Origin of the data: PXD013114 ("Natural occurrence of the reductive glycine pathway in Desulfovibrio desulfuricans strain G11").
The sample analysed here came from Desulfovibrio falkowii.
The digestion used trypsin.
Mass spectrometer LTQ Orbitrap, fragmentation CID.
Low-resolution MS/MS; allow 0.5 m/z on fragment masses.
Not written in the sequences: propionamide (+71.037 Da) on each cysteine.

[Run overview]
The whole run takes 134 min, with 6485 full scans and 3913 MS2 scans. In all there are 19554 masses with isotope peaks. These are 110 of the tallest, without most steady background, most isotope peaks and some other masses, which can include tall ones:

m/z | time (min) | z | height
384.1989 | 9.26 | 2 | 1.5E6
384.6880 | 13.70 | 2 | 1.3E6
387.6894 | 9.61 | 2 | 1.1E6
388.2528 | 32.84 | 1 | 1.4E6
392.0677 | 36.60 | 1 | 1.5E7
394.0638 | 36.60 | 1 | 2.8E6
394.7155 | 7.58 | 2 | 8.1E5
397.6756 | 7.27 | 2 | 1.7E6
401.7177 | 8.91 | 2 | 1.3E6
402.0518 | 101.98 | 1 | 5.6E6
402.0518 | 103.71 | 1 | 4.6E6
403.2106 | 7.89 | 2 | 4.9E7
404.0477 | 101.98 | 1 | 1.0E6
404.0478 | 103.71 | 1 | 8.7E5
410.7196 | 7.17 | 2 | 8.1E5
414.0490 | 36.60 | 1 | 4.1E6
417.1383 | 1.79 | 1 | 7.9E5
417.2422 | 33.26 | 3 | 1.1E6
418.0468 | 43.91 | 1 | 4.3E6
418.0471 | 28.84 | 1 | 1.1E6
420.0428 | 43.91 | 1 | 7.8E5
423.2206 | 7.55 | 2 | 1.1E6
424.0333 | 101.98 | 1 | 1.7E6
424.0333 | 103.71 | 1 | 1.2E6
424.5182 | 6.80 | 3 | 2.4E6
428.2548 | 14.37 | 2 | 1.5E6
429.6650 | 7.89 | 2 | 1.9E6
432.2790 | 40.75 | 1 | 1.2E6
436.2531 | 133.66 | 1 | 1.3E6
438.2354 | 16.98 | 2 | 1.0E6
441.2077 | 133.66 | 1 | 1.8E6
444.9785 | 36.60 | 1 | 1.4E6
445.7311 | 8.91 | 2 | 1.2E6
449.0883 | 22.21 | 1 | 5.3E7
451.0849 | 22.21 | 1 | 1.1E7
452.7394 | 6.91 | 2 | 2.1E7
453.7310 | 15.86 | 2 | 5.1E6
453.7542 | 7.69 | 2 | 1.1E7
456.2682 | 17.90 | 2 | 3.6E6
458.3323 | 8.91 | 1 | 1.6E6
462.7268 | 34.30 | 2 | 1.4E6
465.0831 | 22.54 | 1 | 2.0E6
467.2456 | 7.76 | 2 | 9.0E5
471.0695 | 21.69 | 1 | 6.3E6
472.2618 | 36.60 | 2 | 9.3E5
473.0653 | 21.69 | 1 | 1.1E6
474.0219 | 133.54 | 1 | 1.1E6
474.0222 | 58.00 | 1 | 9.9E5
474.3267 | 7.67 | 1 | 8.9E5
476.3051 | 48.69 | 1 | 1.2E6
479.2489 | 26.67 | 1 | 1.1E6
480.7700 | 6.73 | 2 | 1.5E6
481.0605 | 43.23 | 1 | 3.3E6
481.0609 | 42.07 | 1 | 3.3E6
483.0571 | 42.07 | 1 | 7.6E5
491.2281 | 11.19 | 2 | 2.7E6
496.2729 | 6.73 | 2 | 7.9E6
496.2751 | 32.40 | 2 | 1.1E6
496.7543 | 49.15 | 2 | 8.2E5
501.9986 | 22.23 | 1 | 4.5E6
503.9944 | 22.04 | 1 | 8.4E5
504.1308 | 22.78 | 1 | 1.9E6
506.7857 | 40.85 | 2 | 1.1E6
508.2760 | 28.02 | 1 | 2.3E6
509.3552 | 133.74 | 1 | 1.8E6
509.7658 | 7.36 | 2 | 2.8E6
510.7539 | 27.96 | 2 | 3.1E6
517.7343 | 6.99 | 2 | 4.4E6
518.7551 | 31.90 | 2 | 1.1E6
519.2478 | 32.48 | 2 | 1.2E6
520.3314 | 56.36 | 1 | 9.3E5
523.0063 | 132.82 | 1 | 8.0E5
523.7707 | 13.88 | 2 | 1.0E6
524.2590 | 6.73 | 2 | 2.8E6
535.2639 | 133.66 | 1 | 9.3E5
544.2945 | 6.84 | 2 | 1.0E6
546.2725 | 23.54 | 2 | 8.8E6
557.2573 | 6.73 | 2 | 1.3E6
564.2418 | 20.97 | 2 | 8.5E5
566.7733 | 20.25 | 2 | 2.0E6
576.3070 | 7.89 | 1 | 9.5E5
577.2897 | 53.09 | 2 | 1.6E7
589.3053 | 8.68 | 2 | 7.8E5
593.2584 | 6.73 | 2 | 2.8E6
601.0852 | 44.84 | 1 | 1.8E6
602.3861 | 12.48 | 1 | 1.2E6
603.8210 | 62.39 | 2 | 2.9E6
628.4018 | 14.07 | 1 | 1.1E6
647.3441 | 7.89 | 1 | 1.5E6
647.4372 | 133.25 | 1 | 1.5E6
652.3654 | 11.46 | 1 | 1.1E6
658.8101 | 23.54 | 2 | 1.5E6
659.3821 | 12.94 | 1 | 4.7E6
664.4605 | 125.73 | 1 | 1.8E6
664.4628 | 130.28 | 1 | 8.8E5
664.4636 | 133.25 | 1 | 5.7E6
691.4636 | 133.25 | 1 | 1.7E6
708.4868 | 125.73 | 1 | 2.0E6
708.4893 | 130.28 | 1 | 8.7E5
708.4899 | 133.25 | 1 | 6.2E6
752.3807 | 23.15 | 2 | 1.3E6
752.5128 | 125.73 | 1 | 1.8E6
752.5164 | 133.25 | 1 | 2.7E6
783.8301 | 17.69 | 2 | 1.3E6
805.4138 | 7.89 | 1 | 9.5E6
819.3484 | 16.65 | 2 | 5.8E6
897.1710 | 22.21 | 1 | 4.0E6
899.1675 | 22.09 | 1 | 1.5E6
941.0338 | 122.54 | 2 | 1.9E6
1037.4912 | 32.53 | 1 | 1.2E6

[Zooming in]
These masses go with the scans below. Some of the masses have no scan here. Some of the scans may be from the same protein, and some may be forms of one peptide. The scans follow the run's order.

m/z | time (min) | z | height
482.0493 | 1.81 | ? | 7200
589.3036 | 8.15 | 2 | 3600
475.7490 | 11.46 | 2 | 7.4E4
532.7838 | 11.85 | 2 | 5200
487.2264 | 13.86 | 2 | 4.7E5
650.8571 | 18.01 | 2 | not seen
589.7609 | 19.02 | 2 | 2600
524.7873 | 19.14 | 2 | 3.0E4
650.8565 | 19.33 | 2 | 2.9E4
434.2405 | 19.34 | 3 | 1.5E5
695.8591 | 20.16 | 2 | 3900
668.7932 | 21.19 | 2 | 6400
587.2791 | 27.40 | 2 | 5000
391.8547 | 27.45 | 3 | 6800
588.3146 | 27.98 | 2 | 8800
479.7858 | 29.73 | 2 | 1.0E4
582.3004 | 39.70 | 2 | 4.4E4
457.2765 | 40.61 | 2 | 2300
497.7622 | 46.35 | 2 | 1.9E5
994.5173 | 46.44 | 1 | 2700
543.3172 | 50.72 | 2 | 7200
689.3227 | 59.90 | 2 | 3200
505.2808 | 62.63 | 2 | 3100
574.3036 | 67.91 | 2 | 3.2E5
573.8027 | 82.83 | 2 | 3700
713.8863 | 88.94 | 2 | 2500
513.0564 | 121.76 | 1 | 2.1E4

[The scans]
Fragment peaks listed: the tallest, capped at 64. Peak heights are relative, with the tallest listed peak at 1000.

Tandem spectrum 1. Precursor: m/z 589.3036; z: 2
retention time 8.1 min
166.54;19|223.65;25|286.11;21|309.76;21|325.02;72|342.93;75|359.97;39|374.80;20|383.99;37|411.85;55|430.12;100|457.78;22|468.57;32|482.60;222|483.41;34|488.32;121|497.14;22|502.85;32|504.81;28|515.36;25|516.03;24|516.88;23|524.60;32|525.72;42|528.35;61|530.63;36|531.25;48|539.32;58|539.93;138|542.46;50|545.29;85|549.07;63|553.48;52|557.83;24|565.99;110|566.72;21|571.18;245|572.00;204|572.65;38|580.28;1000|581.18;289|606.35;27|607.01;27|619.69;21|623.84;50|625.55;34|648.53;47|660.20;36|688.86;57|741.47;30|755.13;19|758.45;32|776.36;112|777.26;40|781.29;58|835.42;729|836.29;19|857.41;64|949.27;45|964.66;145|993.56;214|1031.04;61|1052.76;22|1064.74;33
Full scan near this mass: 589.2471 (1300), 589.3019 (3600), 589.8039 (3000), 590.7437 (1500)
Fragment assignments:
mz,ion
835.42,y9
993.56,y11
488.32,y11-H2O²⁺
325.02,b4-H2O
580.28,precursor-H2O²⁺
836.29,y9 iso1
Assignment: IAGTPSSTGTASK (0.90)

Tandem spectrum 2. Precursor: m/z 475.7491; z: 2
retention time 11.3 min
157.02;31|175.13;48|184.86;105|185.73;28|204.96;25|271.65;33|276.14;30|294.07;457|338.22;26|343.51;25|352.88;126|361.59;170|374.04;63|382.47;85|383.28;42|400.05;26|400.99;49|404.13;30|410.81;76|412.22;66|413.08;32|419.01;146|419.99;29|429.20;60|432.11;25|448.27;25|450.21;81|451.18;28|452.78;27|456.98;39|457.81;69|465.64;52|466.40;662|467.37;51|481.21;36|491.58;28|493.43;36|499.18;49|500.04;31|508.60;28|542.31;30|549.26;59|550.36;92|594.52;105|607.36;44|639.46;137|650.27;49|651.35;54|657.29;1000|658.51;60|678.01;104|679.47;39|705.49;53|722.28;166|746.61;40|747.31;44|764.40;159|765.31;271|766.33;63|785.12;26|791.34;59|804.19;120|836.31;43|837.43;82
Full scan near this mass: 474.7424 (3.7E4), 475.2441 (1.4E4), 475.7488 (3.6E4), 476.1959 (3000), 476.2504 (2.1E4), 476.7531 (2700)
Fragment assignments:
mz,ion
294.07,y2
722.28,y6
361.59,y6²⁺
837.43,y7
419.01,y7²⁺
542.31,b5
657.29,b6
804.19,b7
276.14,y2-H2O
352.88,y6-H2O²⁺
466.40,precursor-H2O²⁺
Assignment: IDQGKDFK (0.98)

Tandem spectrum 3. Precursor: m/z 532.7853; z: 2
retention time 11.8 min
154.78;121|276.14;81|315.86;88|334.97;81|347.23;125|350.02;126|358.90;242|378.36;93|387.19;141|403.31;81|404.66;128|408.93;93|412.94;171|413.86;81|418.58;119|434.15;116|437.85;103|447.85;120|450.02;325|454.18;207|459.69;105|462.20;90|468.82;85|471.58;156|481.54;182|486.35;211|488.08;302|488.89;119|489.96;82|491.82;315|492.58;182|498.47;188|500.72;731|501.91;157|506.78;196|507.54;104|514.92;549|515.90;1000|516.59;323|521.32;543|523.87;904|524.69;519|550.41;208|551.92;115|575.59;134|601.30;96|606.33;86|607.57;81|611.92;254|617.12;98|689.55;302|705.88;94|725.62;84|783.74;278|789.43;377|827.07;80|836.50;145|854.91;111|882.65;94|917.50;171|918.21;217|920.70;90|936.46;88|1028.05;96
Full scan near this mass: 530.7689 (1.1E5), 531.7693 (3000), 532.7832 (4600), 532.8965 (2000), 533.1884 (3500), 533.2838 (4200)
Fragment assignments:
mz,ion
276.14,y2
488.08,y4
617.12,y5
408.93,y7²⁺
917.50,y8
789.43,b7
918.21,b8
523.87,precursor-H2O²⁺
488.89,y4 iso1
Assignment: M[+15.9949]TKAELVEK (0.95)

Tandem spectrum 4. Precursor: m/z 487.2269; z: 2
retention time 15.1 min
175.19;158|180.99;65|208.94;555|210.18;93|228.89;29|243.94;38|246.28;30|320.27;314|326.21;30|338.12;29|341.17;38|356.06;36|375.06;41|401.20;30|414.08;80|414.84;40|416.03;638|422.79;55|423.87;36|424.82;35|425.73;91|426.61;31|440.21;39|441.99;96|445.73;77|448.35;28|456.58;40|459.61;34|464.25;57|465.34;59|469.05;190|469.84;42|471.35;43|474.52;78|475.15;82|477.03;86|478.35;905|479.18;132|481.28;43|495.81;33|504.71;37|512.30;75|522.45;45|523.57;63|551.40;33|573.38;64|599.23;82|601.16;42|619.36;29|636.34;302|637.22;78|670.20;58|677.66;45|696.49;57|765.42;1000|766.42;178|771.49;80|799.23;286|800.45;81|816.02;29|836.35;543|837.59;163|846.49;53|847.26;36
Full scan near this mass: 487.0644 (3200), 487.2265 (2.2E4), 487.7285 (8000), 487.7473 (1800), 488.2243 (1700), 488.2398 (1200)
Fragment assignments:
mz,ion
175.19,y1
375.06,y3
636.34,y5
765.42,y6
836.35,y7
208.94,b2
338.12,b3
599.23,b5
670.20,b6
799.23,b7
619.36,y5-NH3
320.27,b3-H2O
180.99,a2
478.35,precursor-H2O²⁺
637.22,y5 iso1
766.42,y6 iso1
Assignment: HAENFAER (0.99)

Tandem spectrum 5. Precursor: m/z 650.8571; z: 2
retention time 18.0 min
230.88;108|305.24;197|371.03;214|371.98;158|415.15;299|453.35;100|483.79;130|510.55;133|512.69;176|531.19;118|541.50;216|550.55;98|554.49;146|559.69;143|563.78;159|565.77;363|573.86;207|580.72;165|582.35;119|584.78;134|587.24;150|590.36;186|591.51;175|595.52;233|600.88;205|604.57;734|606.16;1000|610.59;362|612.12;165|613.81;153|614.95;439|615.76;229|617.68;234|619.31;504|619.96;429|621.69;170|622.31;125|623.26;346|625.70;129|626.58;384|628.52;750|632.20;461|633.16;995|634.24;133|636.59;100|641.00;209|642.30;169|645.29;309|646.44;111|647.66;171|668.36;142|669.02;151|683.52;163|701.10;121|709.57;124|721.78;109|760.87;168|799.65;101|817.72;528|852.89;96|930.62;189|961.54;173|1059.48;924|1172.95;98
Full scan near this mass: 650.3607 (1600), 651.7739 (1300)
Fragment assignments:
mz,ion
930.62,y9
1059.48,y10
371.03,b3
541.50,b5
Assignment: IKELGGEPTTQK (0.90)

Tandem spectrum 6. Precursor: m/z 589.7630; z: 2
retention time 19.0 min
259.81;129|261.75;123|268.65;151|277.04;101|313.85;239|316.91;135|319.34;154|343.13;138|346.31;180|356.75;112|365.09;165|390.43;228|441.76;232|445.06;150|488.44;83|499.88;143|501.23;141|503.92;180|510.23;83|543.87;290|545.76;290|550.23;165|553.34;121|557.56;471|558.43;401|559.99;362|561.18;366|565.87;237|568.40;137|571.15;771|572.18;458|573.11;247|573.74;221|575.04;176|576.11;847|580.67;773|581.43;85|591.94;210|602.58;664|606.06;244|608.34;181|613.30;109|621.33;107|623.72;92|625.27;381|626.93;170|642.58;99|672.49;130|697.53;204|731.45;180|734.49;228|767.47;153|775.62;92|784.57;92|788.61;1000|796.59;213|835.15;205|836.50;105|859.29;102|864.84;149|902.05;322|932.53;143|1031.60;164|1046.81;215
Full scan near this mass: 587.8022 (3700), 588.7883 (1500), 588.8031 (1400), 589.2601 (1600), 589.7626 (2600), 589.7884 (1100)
Fragment assignments: no assignments
Assignment: none found

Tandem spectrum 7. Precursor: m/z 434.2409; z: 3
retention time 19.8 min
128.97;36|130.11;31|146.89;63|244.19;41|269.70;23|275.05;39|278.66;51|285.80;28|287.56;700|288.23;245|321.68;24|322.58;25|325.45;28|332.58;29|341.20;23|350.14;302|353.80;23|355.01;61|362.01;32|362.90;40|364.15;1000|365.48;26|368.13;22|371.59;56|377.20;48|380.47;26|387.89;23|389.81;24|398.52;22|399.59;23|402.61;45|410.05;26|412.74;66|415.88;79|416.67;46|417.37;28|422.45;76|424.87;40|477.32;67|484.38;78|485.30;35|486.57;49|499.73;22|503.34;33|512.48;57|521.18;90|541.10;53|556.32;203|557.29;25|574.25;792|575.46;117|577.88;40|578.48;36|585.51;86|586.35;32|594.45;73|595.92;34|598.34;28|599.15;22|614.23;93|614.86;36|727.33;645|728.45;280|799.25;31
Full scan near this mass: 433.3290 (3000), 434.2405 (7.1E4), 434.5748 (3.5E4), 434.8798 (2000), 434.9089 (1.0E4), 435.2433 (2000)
Fragment assignments:
mz,ion
275.05,y2
477.32,y4
574.25,y5
287.56,y5²⁺
484.38,b4
598.34,b6
727.33,b7
364.15,b7²⁺
556.32,y5-H2O
521.18,y10-H2O²⁺
585.51,y11-H2O²⁺
728.45,b7 iso1
Assignment: IKELGGEPTTQK (0.99)

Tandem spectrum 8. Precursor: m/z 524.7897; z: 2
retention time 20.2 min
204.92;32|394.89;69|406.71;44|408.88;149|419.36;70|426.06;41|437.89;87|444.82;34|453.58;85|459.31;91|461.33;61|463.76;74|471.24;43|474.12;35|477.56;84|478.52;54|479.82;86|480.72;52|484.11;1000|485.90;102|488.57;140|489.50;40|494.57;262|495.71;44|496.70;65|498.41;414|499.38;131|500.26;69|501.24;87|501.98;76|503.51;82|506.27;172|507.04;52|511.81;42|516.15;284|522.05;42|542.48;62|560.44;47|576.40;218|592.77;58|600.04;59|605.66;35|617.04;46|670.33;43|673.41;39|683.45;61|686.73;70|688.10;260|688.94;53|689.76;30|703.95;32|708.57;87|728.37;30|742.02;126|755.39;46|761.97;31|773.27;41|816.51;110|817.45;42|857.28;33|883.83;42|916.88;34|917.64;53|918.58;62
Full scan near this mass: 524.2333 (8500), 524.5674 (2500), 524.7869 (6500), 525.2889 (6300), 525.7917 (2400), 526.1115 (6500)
Relative to scan 3, the neutral mass is about 15.99 Da lighter. Recurring here: scan 3's y4, y7²⁺ and y8.
Fragment assignments:
mz,ion
488.57,y4
816.51,y7
408.88,y7²⁺
917.64,y8
459.31,y8²⁺
670.33,y6-H2O
755.39,b7-H2O
489.50,y4 iso1
817.45,y7 iso1
Assignment: MTKAELVEK (0.99)

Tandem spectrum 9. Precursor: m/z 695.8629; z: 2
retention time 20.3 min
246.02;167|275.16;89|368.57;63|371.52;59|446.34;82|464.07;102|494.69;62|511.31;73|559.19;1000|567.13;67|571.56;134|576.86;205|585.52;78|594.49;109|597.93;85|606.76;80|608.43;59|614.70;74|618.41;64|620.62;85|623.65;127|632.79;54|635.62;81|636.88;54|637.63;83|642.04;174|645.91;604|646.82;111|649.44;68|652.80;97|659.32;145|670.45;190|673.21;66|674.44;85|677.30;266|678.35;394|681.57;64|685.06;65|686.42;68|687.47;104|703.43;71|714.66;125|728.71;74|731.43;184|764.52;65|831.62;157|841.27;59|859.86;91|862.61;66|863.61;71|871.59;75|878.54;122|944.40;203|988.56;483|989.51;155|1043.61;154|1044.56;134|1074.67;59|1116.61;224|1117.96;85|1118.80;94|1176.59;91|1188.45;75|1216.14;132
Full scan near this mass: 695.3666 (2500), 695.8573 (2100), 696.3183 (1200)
Fragment assignments:
mz,ion
446.34,y4
674.44,y6
731.43,y7
988.56,y9
494.69,y9²⁺
1116.61,y10
645.91,y11²⁺
659.32,b5
944.40,b8
1043.61,b9
246.02,y2 or a2
559.19,y5 or y10²⁺
686.42,precursor-H2O²⁺
989.51,y9 iso1
Assignment: VCKEQGDIVTAR at M+1 (0.99)

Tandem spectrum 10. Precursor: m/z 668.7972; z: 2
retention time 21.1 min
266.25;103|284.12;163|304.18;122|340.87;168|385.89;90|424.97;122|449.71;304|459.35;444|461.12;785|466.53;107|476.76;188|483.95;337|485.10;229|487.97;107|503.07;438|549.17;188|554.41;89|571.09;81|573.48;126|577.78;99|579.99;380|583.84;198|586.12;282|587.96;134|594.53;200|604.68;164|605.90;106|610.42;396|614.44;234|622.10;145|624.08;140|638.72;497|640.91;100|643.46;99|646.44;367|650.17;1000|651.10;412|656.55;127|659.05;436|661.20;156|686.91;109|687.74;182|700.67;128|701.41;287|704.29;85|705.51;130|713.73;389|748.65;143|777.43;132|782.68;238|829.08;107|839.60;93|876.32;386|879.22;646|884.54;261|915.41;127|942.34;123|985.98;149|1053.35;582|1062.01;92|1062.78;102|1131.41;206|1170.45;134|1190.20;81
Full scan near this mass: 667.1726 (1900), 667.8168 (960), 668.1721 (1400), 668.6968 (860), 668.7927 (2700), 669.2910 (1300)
Fragment assignments:
mz,ion
461.12,y4
661.20,y6
879.22,y8
1053.35,y9
284.12,b3
876.32,b8
1190.20,b11
571.09,b5-H2O
915.41,b9-H2O
Assignment: GPECMSTVGEQK (0.99)

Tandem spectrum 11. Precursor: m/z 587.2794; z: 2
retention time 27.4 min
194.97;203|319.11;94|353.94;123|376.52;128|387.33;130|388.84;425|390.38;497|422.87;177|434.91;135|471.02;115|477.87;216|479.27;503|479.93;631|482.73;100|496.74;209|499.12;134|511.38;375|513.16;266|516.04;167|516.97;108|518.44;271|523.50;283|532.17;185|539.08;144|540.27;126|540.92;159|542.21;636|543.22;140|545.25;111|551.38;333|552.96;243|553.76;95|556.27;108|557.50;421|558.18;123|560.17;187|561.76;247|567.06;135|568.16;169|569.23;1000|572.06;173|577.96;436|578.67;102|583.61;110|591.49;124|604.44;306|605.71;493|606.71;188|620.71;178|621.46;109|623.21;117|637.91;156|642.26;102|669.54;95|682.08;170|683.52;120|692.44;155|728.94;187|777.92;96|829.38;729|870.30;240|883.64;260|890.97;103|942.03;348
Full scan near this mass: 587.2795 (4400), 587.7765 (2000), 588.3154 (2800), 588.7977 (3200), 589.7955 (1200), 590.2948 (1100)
Fragment assignments:
mz,ion
390.38,y4
552.96,y5
682.08,y6
829.38,y7
479.27,y8²⁺
577.96,precursor-H2O²⁺
Assignment: SEKFEYGTGR (0.99)

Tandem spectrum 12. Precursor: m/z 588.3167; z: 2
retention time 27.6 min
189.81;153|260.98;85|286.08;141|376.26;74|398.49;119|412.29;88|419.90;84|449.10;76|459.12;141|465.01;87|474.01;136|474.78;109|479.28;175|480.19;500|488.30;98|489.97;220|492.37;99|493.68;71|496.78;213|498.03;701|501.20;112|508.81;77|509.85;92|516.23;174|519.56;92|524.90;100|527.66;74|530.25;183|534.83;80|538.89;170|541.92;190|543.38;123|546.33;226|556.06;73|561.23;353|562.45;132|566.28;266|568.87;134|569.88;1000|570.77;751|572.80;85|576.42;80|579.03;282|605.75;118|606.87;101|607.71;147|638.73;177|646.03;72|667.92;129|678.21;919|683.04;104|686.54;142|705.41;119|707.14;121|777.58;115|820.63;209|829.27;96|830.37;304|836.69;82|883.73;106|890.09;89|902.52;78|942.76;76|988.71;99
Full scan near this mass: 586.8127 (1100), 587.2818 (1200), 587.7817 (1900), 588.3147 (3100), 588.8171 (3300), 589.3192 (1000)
Fragment assignments:
mz,ion
376.26,y3
489.97,y5
678.21,y7
286.08,b3
498.03,b5
480.19,b5-H2O
Assignment: GVELVSTGGTQK (0.95)

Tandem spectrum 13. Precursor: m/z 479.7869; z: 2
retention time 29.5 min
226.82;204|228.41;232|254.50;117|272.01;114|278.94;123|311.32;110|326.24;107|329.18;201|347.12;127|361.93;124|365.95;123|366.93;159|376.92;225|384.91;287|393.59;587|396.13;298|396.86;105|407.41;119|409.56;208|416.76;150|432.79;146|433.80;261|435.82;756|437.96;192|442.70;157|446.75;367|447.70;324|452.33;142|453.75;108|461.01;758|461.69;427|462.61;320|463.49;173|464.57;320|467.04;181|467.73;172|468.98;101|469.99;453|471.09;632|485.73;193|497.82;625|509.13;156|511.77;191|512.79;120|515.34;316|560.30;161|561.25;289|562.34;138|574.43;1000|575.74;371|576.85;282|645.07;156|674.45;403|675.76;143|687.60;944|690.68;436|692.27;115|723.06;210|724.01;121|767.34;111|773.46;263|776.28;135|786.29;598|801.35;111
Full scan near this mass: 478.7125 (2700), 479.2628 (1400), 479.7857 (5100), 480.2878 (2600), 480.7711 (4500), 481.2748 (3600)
Fragment assignments:
mz,ion
347.12,y3
461.01,y4
574.43,y5
687.60,y6
786.29,y7
272.01,b3
329.18,y3-H2O
767.34,b8-NH3
471.09,precursor-H2O²⁺
Assignment: TAVIINTAR (0.98)

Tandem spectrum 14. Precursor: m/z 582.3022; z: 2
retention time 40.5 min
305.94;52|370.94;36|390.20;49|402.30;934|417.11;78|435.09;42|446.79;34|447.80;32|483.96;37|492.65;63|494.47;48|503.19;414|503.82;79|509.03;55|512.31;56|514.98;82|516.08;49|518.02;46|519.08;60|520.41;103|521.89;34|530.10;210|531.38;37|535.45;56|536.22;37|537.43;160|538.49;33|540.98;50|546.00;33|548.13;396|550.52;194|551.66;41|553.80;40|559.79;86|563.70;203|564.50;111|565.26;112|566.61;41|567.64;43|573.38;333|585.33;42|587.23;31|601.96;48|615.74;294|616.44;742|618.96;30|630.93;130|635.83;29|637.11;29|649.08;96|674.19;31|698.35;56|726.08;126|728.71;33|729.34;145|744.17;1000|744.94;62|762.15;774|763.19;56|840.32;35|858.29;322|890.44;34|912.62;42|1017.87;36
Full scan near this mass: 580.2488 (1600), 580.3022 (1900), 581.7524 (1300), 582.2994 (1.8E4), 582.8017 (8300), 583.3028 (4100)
Fragment assignments:
mz,ion
402.30,y4
514.98,y5
616.44,y6
729.34,y7
858.29,y8
503.19,y9²⁺
305.94,b3
435.09,b4
548.13,b5
649.08,b6
762.15,b7
840.32,y8-H2O
417.11,b4-H2O
530.10,b5-H2O
744.17,b7-H2O
573.38,precursor-H2O²⁺
763.19,b7 iso1
Assignment: TGM[+15.9949]EITIPASK (0.99)

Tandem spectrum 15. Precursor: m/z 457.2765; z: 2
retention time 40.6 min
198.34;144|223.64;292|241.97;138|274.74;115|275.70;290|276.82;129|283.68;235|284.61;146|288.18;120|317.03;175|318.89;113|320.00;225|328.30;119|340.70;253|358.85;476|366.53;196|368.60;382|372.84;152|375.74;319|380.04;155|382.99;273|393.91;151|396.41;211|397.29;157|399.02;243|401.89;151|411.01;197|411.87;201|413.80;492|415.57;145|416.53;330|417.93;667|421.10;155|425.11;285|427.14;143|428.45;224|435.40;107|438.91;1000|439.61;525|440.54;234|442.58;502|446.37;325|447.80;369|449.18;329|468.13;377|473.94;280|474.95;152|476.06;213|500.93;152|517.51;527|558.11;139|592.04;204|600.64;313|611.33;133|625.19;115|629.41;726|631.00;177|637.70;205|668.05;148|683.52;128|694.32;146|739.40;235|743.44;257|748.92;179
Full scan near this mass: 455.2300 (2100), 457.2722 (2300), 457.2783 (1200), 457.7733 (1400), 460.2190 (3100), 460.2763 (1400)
Fragment assignments:
mz,ion
446.37,y4
517.51,y5
743.44,y7
739.40,b8
Assignment: AVILAEAAR (0.98)

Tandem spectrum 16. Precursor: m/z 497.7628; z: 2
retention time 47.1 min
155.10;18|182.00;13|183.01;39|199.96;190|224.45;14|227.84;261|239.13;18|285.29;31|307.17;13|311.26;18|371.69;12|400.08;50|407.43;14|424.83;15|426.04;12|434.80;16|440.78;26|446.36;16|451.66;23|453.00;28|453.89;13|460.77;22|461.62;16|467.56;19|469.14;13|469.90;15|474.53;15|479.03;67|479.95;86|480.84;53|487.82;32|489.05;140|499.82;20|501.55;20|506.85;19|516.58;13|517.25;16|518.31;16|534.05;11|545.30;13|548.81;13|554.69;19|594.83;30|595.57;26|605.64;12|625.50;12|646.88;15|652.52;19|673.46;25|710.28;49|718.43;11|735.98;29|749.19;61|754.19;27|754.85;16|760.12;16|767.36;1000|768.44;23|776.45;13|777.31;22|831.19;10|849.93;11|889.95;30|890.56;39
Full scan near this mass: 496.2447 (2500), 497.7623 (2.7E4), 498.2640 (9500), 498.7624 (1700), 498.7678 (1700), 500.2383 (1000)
Fragment assignments:
mz,ion
710.28,y6
767.36,y7
440.78,y8²⁺
227.84,b2
285.29,b3
400.08,b4
777.31,b7
199.96,a2 or y2-H2O
489.05,precursor-H2O²⁺
768.44,y7 iso1
Assignment: NLGDTYLAK (0.99)

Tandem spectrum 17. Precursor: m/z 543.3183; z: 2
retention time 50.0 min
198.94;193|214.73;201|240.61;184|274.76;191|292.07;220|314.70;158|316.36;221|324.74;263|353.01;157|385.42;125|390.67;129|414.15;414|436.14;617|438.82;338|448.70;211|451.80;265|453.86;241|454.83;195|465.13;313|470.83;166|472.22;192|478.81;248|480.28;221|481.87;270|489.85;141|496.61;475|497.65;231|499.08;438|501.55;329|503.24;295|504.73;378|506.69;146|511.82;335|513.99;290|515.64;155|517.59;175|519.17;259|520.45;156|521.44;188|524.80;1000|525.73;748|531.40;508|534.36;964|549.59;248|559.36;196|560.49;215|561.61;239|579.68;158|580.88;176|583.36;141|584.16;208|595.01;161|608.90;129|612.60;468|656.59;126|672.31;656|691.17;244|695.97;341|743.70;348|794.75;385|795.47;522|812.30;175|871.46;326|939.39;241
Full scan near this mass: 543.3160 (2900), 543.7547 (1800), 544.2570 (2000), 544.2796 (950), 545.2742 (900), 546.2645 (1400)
Fragment assignments:
mz,ion
672.31,y6
871.46,y8
436.14,y8²⁺
414.15,b4
584.16,b6
812.30,b8
534.36,precursor-H2O²⁺
Assignment: LTQAGLEVVR (0.95)

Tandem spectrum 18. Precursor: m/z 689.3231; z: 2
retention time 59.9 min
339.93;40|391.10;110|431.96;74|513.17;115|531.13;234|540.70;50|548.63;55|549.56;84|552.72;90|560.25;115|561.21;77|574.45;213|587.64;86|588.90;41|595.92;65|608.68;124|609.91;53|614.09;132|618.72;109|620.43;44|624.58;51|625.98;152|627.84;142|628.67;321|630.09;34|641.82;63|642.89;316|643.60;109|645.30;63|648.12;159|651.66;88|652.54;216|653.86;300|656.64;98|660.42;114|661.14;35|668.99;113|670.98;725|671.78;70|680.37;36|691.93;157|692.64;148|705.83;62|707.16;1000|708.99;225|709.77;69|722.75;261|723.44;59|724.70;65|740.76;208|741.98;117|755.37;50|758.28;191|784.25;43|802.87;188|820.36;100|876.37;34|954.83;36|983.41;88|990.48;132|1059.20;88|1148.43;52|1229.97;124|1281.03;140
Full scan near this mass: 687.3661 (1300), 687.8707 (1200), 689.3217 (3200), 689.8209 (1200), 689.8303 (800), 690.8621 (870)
Fragment assignments:
mz,ion
620.43,y5
707.16,y6
820.36,y7
990.48,y9
1148.43,y11
670.98,b7
758.28,b8
531.13,y4-H2O
680.37,precursor-H2O²⁺
Assignment: NDTGGILSADQMR (0.95)

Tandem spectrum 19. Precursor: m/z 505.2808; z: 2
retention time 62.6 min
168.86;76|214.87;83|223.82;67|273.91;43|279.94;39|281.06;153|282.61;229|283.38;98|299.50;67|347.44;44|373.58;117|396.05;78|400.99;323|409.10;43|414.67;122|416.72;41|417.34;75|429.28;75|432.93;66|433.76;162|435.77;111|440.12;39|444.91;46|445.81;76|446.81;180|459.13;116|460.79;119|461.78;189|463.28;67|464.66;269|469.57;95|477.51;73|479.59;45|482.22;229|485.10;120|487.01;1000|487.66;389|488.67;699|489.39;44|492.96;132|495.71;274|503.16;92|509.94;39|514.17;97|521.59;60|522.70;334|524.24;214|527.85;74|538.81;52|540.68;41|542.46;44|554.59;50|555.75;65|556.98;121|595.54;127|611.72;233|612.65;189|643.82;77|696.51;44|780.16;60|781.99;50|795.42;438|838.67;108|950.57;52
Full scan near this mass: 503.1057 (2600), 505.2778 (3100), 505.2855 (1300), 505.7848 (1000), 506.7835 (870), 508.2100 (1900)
Fragment assignments: no assignments
Assignment: unknown

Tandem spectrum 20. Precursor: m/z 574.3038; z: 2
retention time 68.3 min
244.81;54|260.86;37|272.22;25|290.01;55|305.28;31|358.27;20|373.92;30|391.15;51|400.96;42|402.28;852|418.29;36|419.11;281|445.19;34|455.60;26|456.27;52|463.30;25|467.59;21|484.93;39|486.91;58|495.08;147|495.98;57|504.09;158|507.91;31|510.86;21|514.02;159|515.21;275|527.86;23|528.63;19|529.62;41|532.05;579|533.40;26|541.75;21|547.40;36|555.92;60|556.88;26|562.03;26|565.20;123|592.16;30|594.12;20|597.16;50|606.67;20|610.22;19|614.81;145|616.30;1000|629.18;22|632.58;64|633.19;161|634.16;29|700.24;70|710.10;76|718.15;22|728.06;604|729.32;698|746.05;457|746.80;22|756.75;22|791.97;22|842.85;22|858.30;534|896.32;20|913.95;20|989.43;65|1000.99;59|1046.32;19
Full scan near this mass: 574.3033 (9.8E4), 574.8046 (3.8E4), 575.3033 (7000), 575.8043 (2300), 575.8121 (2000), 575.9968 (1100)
Against scan 14, the neutral mass is about 16.00 Da lighter. Recurring here: scan 14's y4, y5, y6, y7 and y8. Moved by the same mass, divided by the ion's charge: scan 14's b3 to 290.01, b4 to 419.11, b5 to 532.05, b6 to 633.19, y9²⁺ to 495.08.
Fragment assignments:
mz,ion
402.28,y4
515.21,y5
616.30,y6
729.32,y7
858.30,y8
989.43,y9
495.08,y9²⁺
290.01,b3
419.11,b4
532.05,b5
633.19,b6
400.96,b4-H2O
514.02,b5-H2O
896.32,b9-H2O
391.15,a4
504.09,a5
565.20,precursor-H2O²⁺
634.16,b6 iso1
Assignment: TGMEITIPASK (0.99)

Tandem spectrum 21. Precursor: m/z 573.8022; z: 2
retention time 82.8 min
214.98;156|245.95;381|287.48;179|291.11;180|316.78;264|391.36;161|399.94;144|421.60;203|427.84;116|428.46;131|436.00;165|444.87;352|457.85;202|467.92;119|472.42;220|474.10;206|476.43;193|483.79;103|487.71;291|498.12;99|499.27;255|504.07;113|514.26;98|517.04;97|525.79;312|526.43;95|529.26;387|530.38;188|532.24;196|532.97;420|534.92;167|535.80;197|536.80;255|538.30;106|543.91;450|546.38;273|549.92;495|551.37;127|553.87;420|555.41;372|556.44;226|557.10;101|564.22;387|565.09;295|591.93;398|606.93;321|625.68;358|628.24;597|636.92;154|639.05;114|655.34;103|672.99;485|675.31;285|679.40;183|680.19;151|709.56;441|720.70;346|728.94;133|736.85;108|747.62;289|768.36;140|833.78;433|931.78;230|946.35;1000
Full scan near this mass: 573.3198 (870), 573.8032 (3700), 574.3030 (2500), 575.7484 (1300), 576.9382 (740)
Fragment assignments:
mz,ion
474.10,y4
946.35,y8
543.91,b5
672.99,b6
Assignment: SIDDLELSVR (0.90)

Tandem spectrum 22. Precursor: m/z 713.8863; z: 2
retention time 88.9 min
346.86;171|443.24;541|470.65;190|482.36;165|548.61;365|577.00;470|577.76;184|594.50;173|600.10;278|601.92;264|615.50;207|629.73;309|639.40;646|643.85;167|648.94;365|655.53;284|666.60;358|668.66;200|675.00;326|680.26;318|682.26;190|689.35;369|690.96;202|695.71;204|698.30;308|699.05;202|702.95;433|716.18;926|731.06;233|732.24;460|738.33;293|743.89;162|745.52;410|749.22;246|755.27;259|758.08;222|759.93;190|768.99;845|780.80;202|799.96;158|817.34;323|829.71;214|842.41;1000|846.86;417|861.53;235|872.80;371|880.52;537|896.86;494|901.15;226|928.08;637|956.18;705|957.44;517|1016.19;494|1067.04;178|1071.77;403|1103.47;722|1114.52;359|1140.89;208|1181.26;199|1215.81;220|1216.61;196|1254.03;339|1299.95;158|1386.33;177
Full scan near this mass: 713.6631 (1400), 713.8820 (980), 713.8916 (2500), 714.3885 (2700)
Fragment assignments:
mz,ion
745.52,y8
842.41,y9
956.18,y10
1103.47,y11
682.26,b6
Assignment: LPIFNPGDAAQGVK (0.90)

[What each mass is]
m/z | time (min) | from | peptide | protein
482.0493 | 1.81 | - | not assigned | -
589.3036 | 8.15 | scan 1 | IAGTPSSTGTASK | Bacterioferritin (A0ABQ0E6V6)
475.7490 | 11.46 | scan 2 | IDQGKDFK | C-GCAxxG-C-C family (Seleno)protein (A0ABQ0E491)
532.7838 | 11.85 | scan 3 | M[+15.9949]TKAELVEK | HU family DNA-binding protein (A0ABQ0EBX0)
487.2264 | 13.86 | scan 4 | HAENFAER | Bacterioferritin (A0ABQ0E6V6)
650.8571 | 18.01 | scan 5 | IKELGGEPTTQK | Bacterioferritin (A0ABQ0E6V6)
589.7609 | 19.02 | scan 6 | not assigned | -
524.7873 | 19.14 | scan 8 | MTKAELVEK | HU family DNA-binding protein (A0ABQ0EBX0)
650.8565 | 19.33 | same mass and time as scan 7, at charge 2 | IKELGGEPTTQK | Bacterioferritin (A0ABQ0E6V6)
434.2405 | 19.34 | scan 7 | IKELGGEPTTQK | Bacterioferritin (A0ABQ0E6V6)
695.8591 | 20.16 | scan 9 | VCKEQGDIVTAR at M+1 | Bacterioferritin (A0ABQ0E6V6)
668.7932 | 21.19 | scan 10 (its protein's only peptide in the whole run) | GPECMSTVGEQK | MBL fold metallo-hydrolase (A0ABQ0E661) (rests on one peptide)
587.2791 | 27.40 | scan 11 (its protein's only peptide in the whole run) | SEKFEYGTGR | rpsI (rests on one peptide)
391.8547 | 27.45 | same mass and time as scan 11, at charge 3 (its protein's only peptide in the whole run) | SEKFEYGTGR | rpsI (rests on one peptide)
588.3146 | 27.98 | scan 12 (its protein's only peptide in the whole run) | GVELVSTGGTQK | IMP cyclohydrolase (A0ABQ0E9C9) (rests on one peptide)
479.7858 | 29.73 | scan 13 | TAVIINTAR | Phosphoglycerate dehydrogenase (A0ABQ0EBJ3)
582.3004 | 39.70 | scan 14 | TGM[+15.9949]EITIPASK | HU family DNA-binding protein (A0ABQ0EBX0)
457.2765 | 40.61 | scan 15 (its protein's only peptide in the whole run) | AVILAEAAR | Protein HflC (A0ABQ0E8T0) (rests on one peptide)
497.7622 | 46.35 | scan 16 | NLGDTYLAK | Bacterioferritin (A0ABQ0E6V6)
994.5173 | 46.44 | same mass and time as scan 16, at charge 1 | NLGDTYLAK | Bacterioferritin (A0ABQ0E6V6)
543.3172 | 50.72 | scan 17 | LTQAGLEVVR | Phosphoglycerate dehydrogenase (A0ABQ0EBJ3)
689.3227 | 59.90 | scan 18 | NDTGGILSADQMR | Phosphoglycerate dehydrogenase (A0ABQ0EBJ3)
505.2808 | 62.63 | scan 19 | not assigned | -
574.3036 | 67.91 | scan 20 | TGMEITIPASK | HU family DNA-binding protein (A0ABQ0EBX0)
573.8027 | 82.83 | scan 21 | SIDDLELSVR | rpoA
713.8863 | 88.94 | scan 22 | LPIFNPGDAAQGVK | C-GCAxxG-C-C family (Seleno)protein (A0ABQ0E491)
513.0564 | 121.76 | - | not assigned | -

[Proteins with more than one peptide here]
- Scans 1, 4, 5, 7, 9 and 16: 5 peptides of Bacterioferritin (Defa_09500, A0ABQ0E6V6). These scans cover residues 59-78, 112-123 and 148-169 of its 179 residues.
- Scans 2 and 22: 2 peptides of C-GCAxxG-C-C family (Seleno)protein (Defa_00360, A0ABQ0E491). These scans cover residues 153-166 and 222-229 of its 279 residues.
- Scans 3, 8, 14 and 20: 2 peptides of HU family DNA-binding protein (Defa_26340, A0ABQ0EBX0). These scans cover residues 1-9 and 66-76 of its 91 residues.
- Scans 13, 17 and 18: 3 peptides of Phosphoglycerate dehydrogenase (Defa_25000, A0ABQ0EBJ3). These scans cover residues 21-43 and 226-234 of its 309 residues.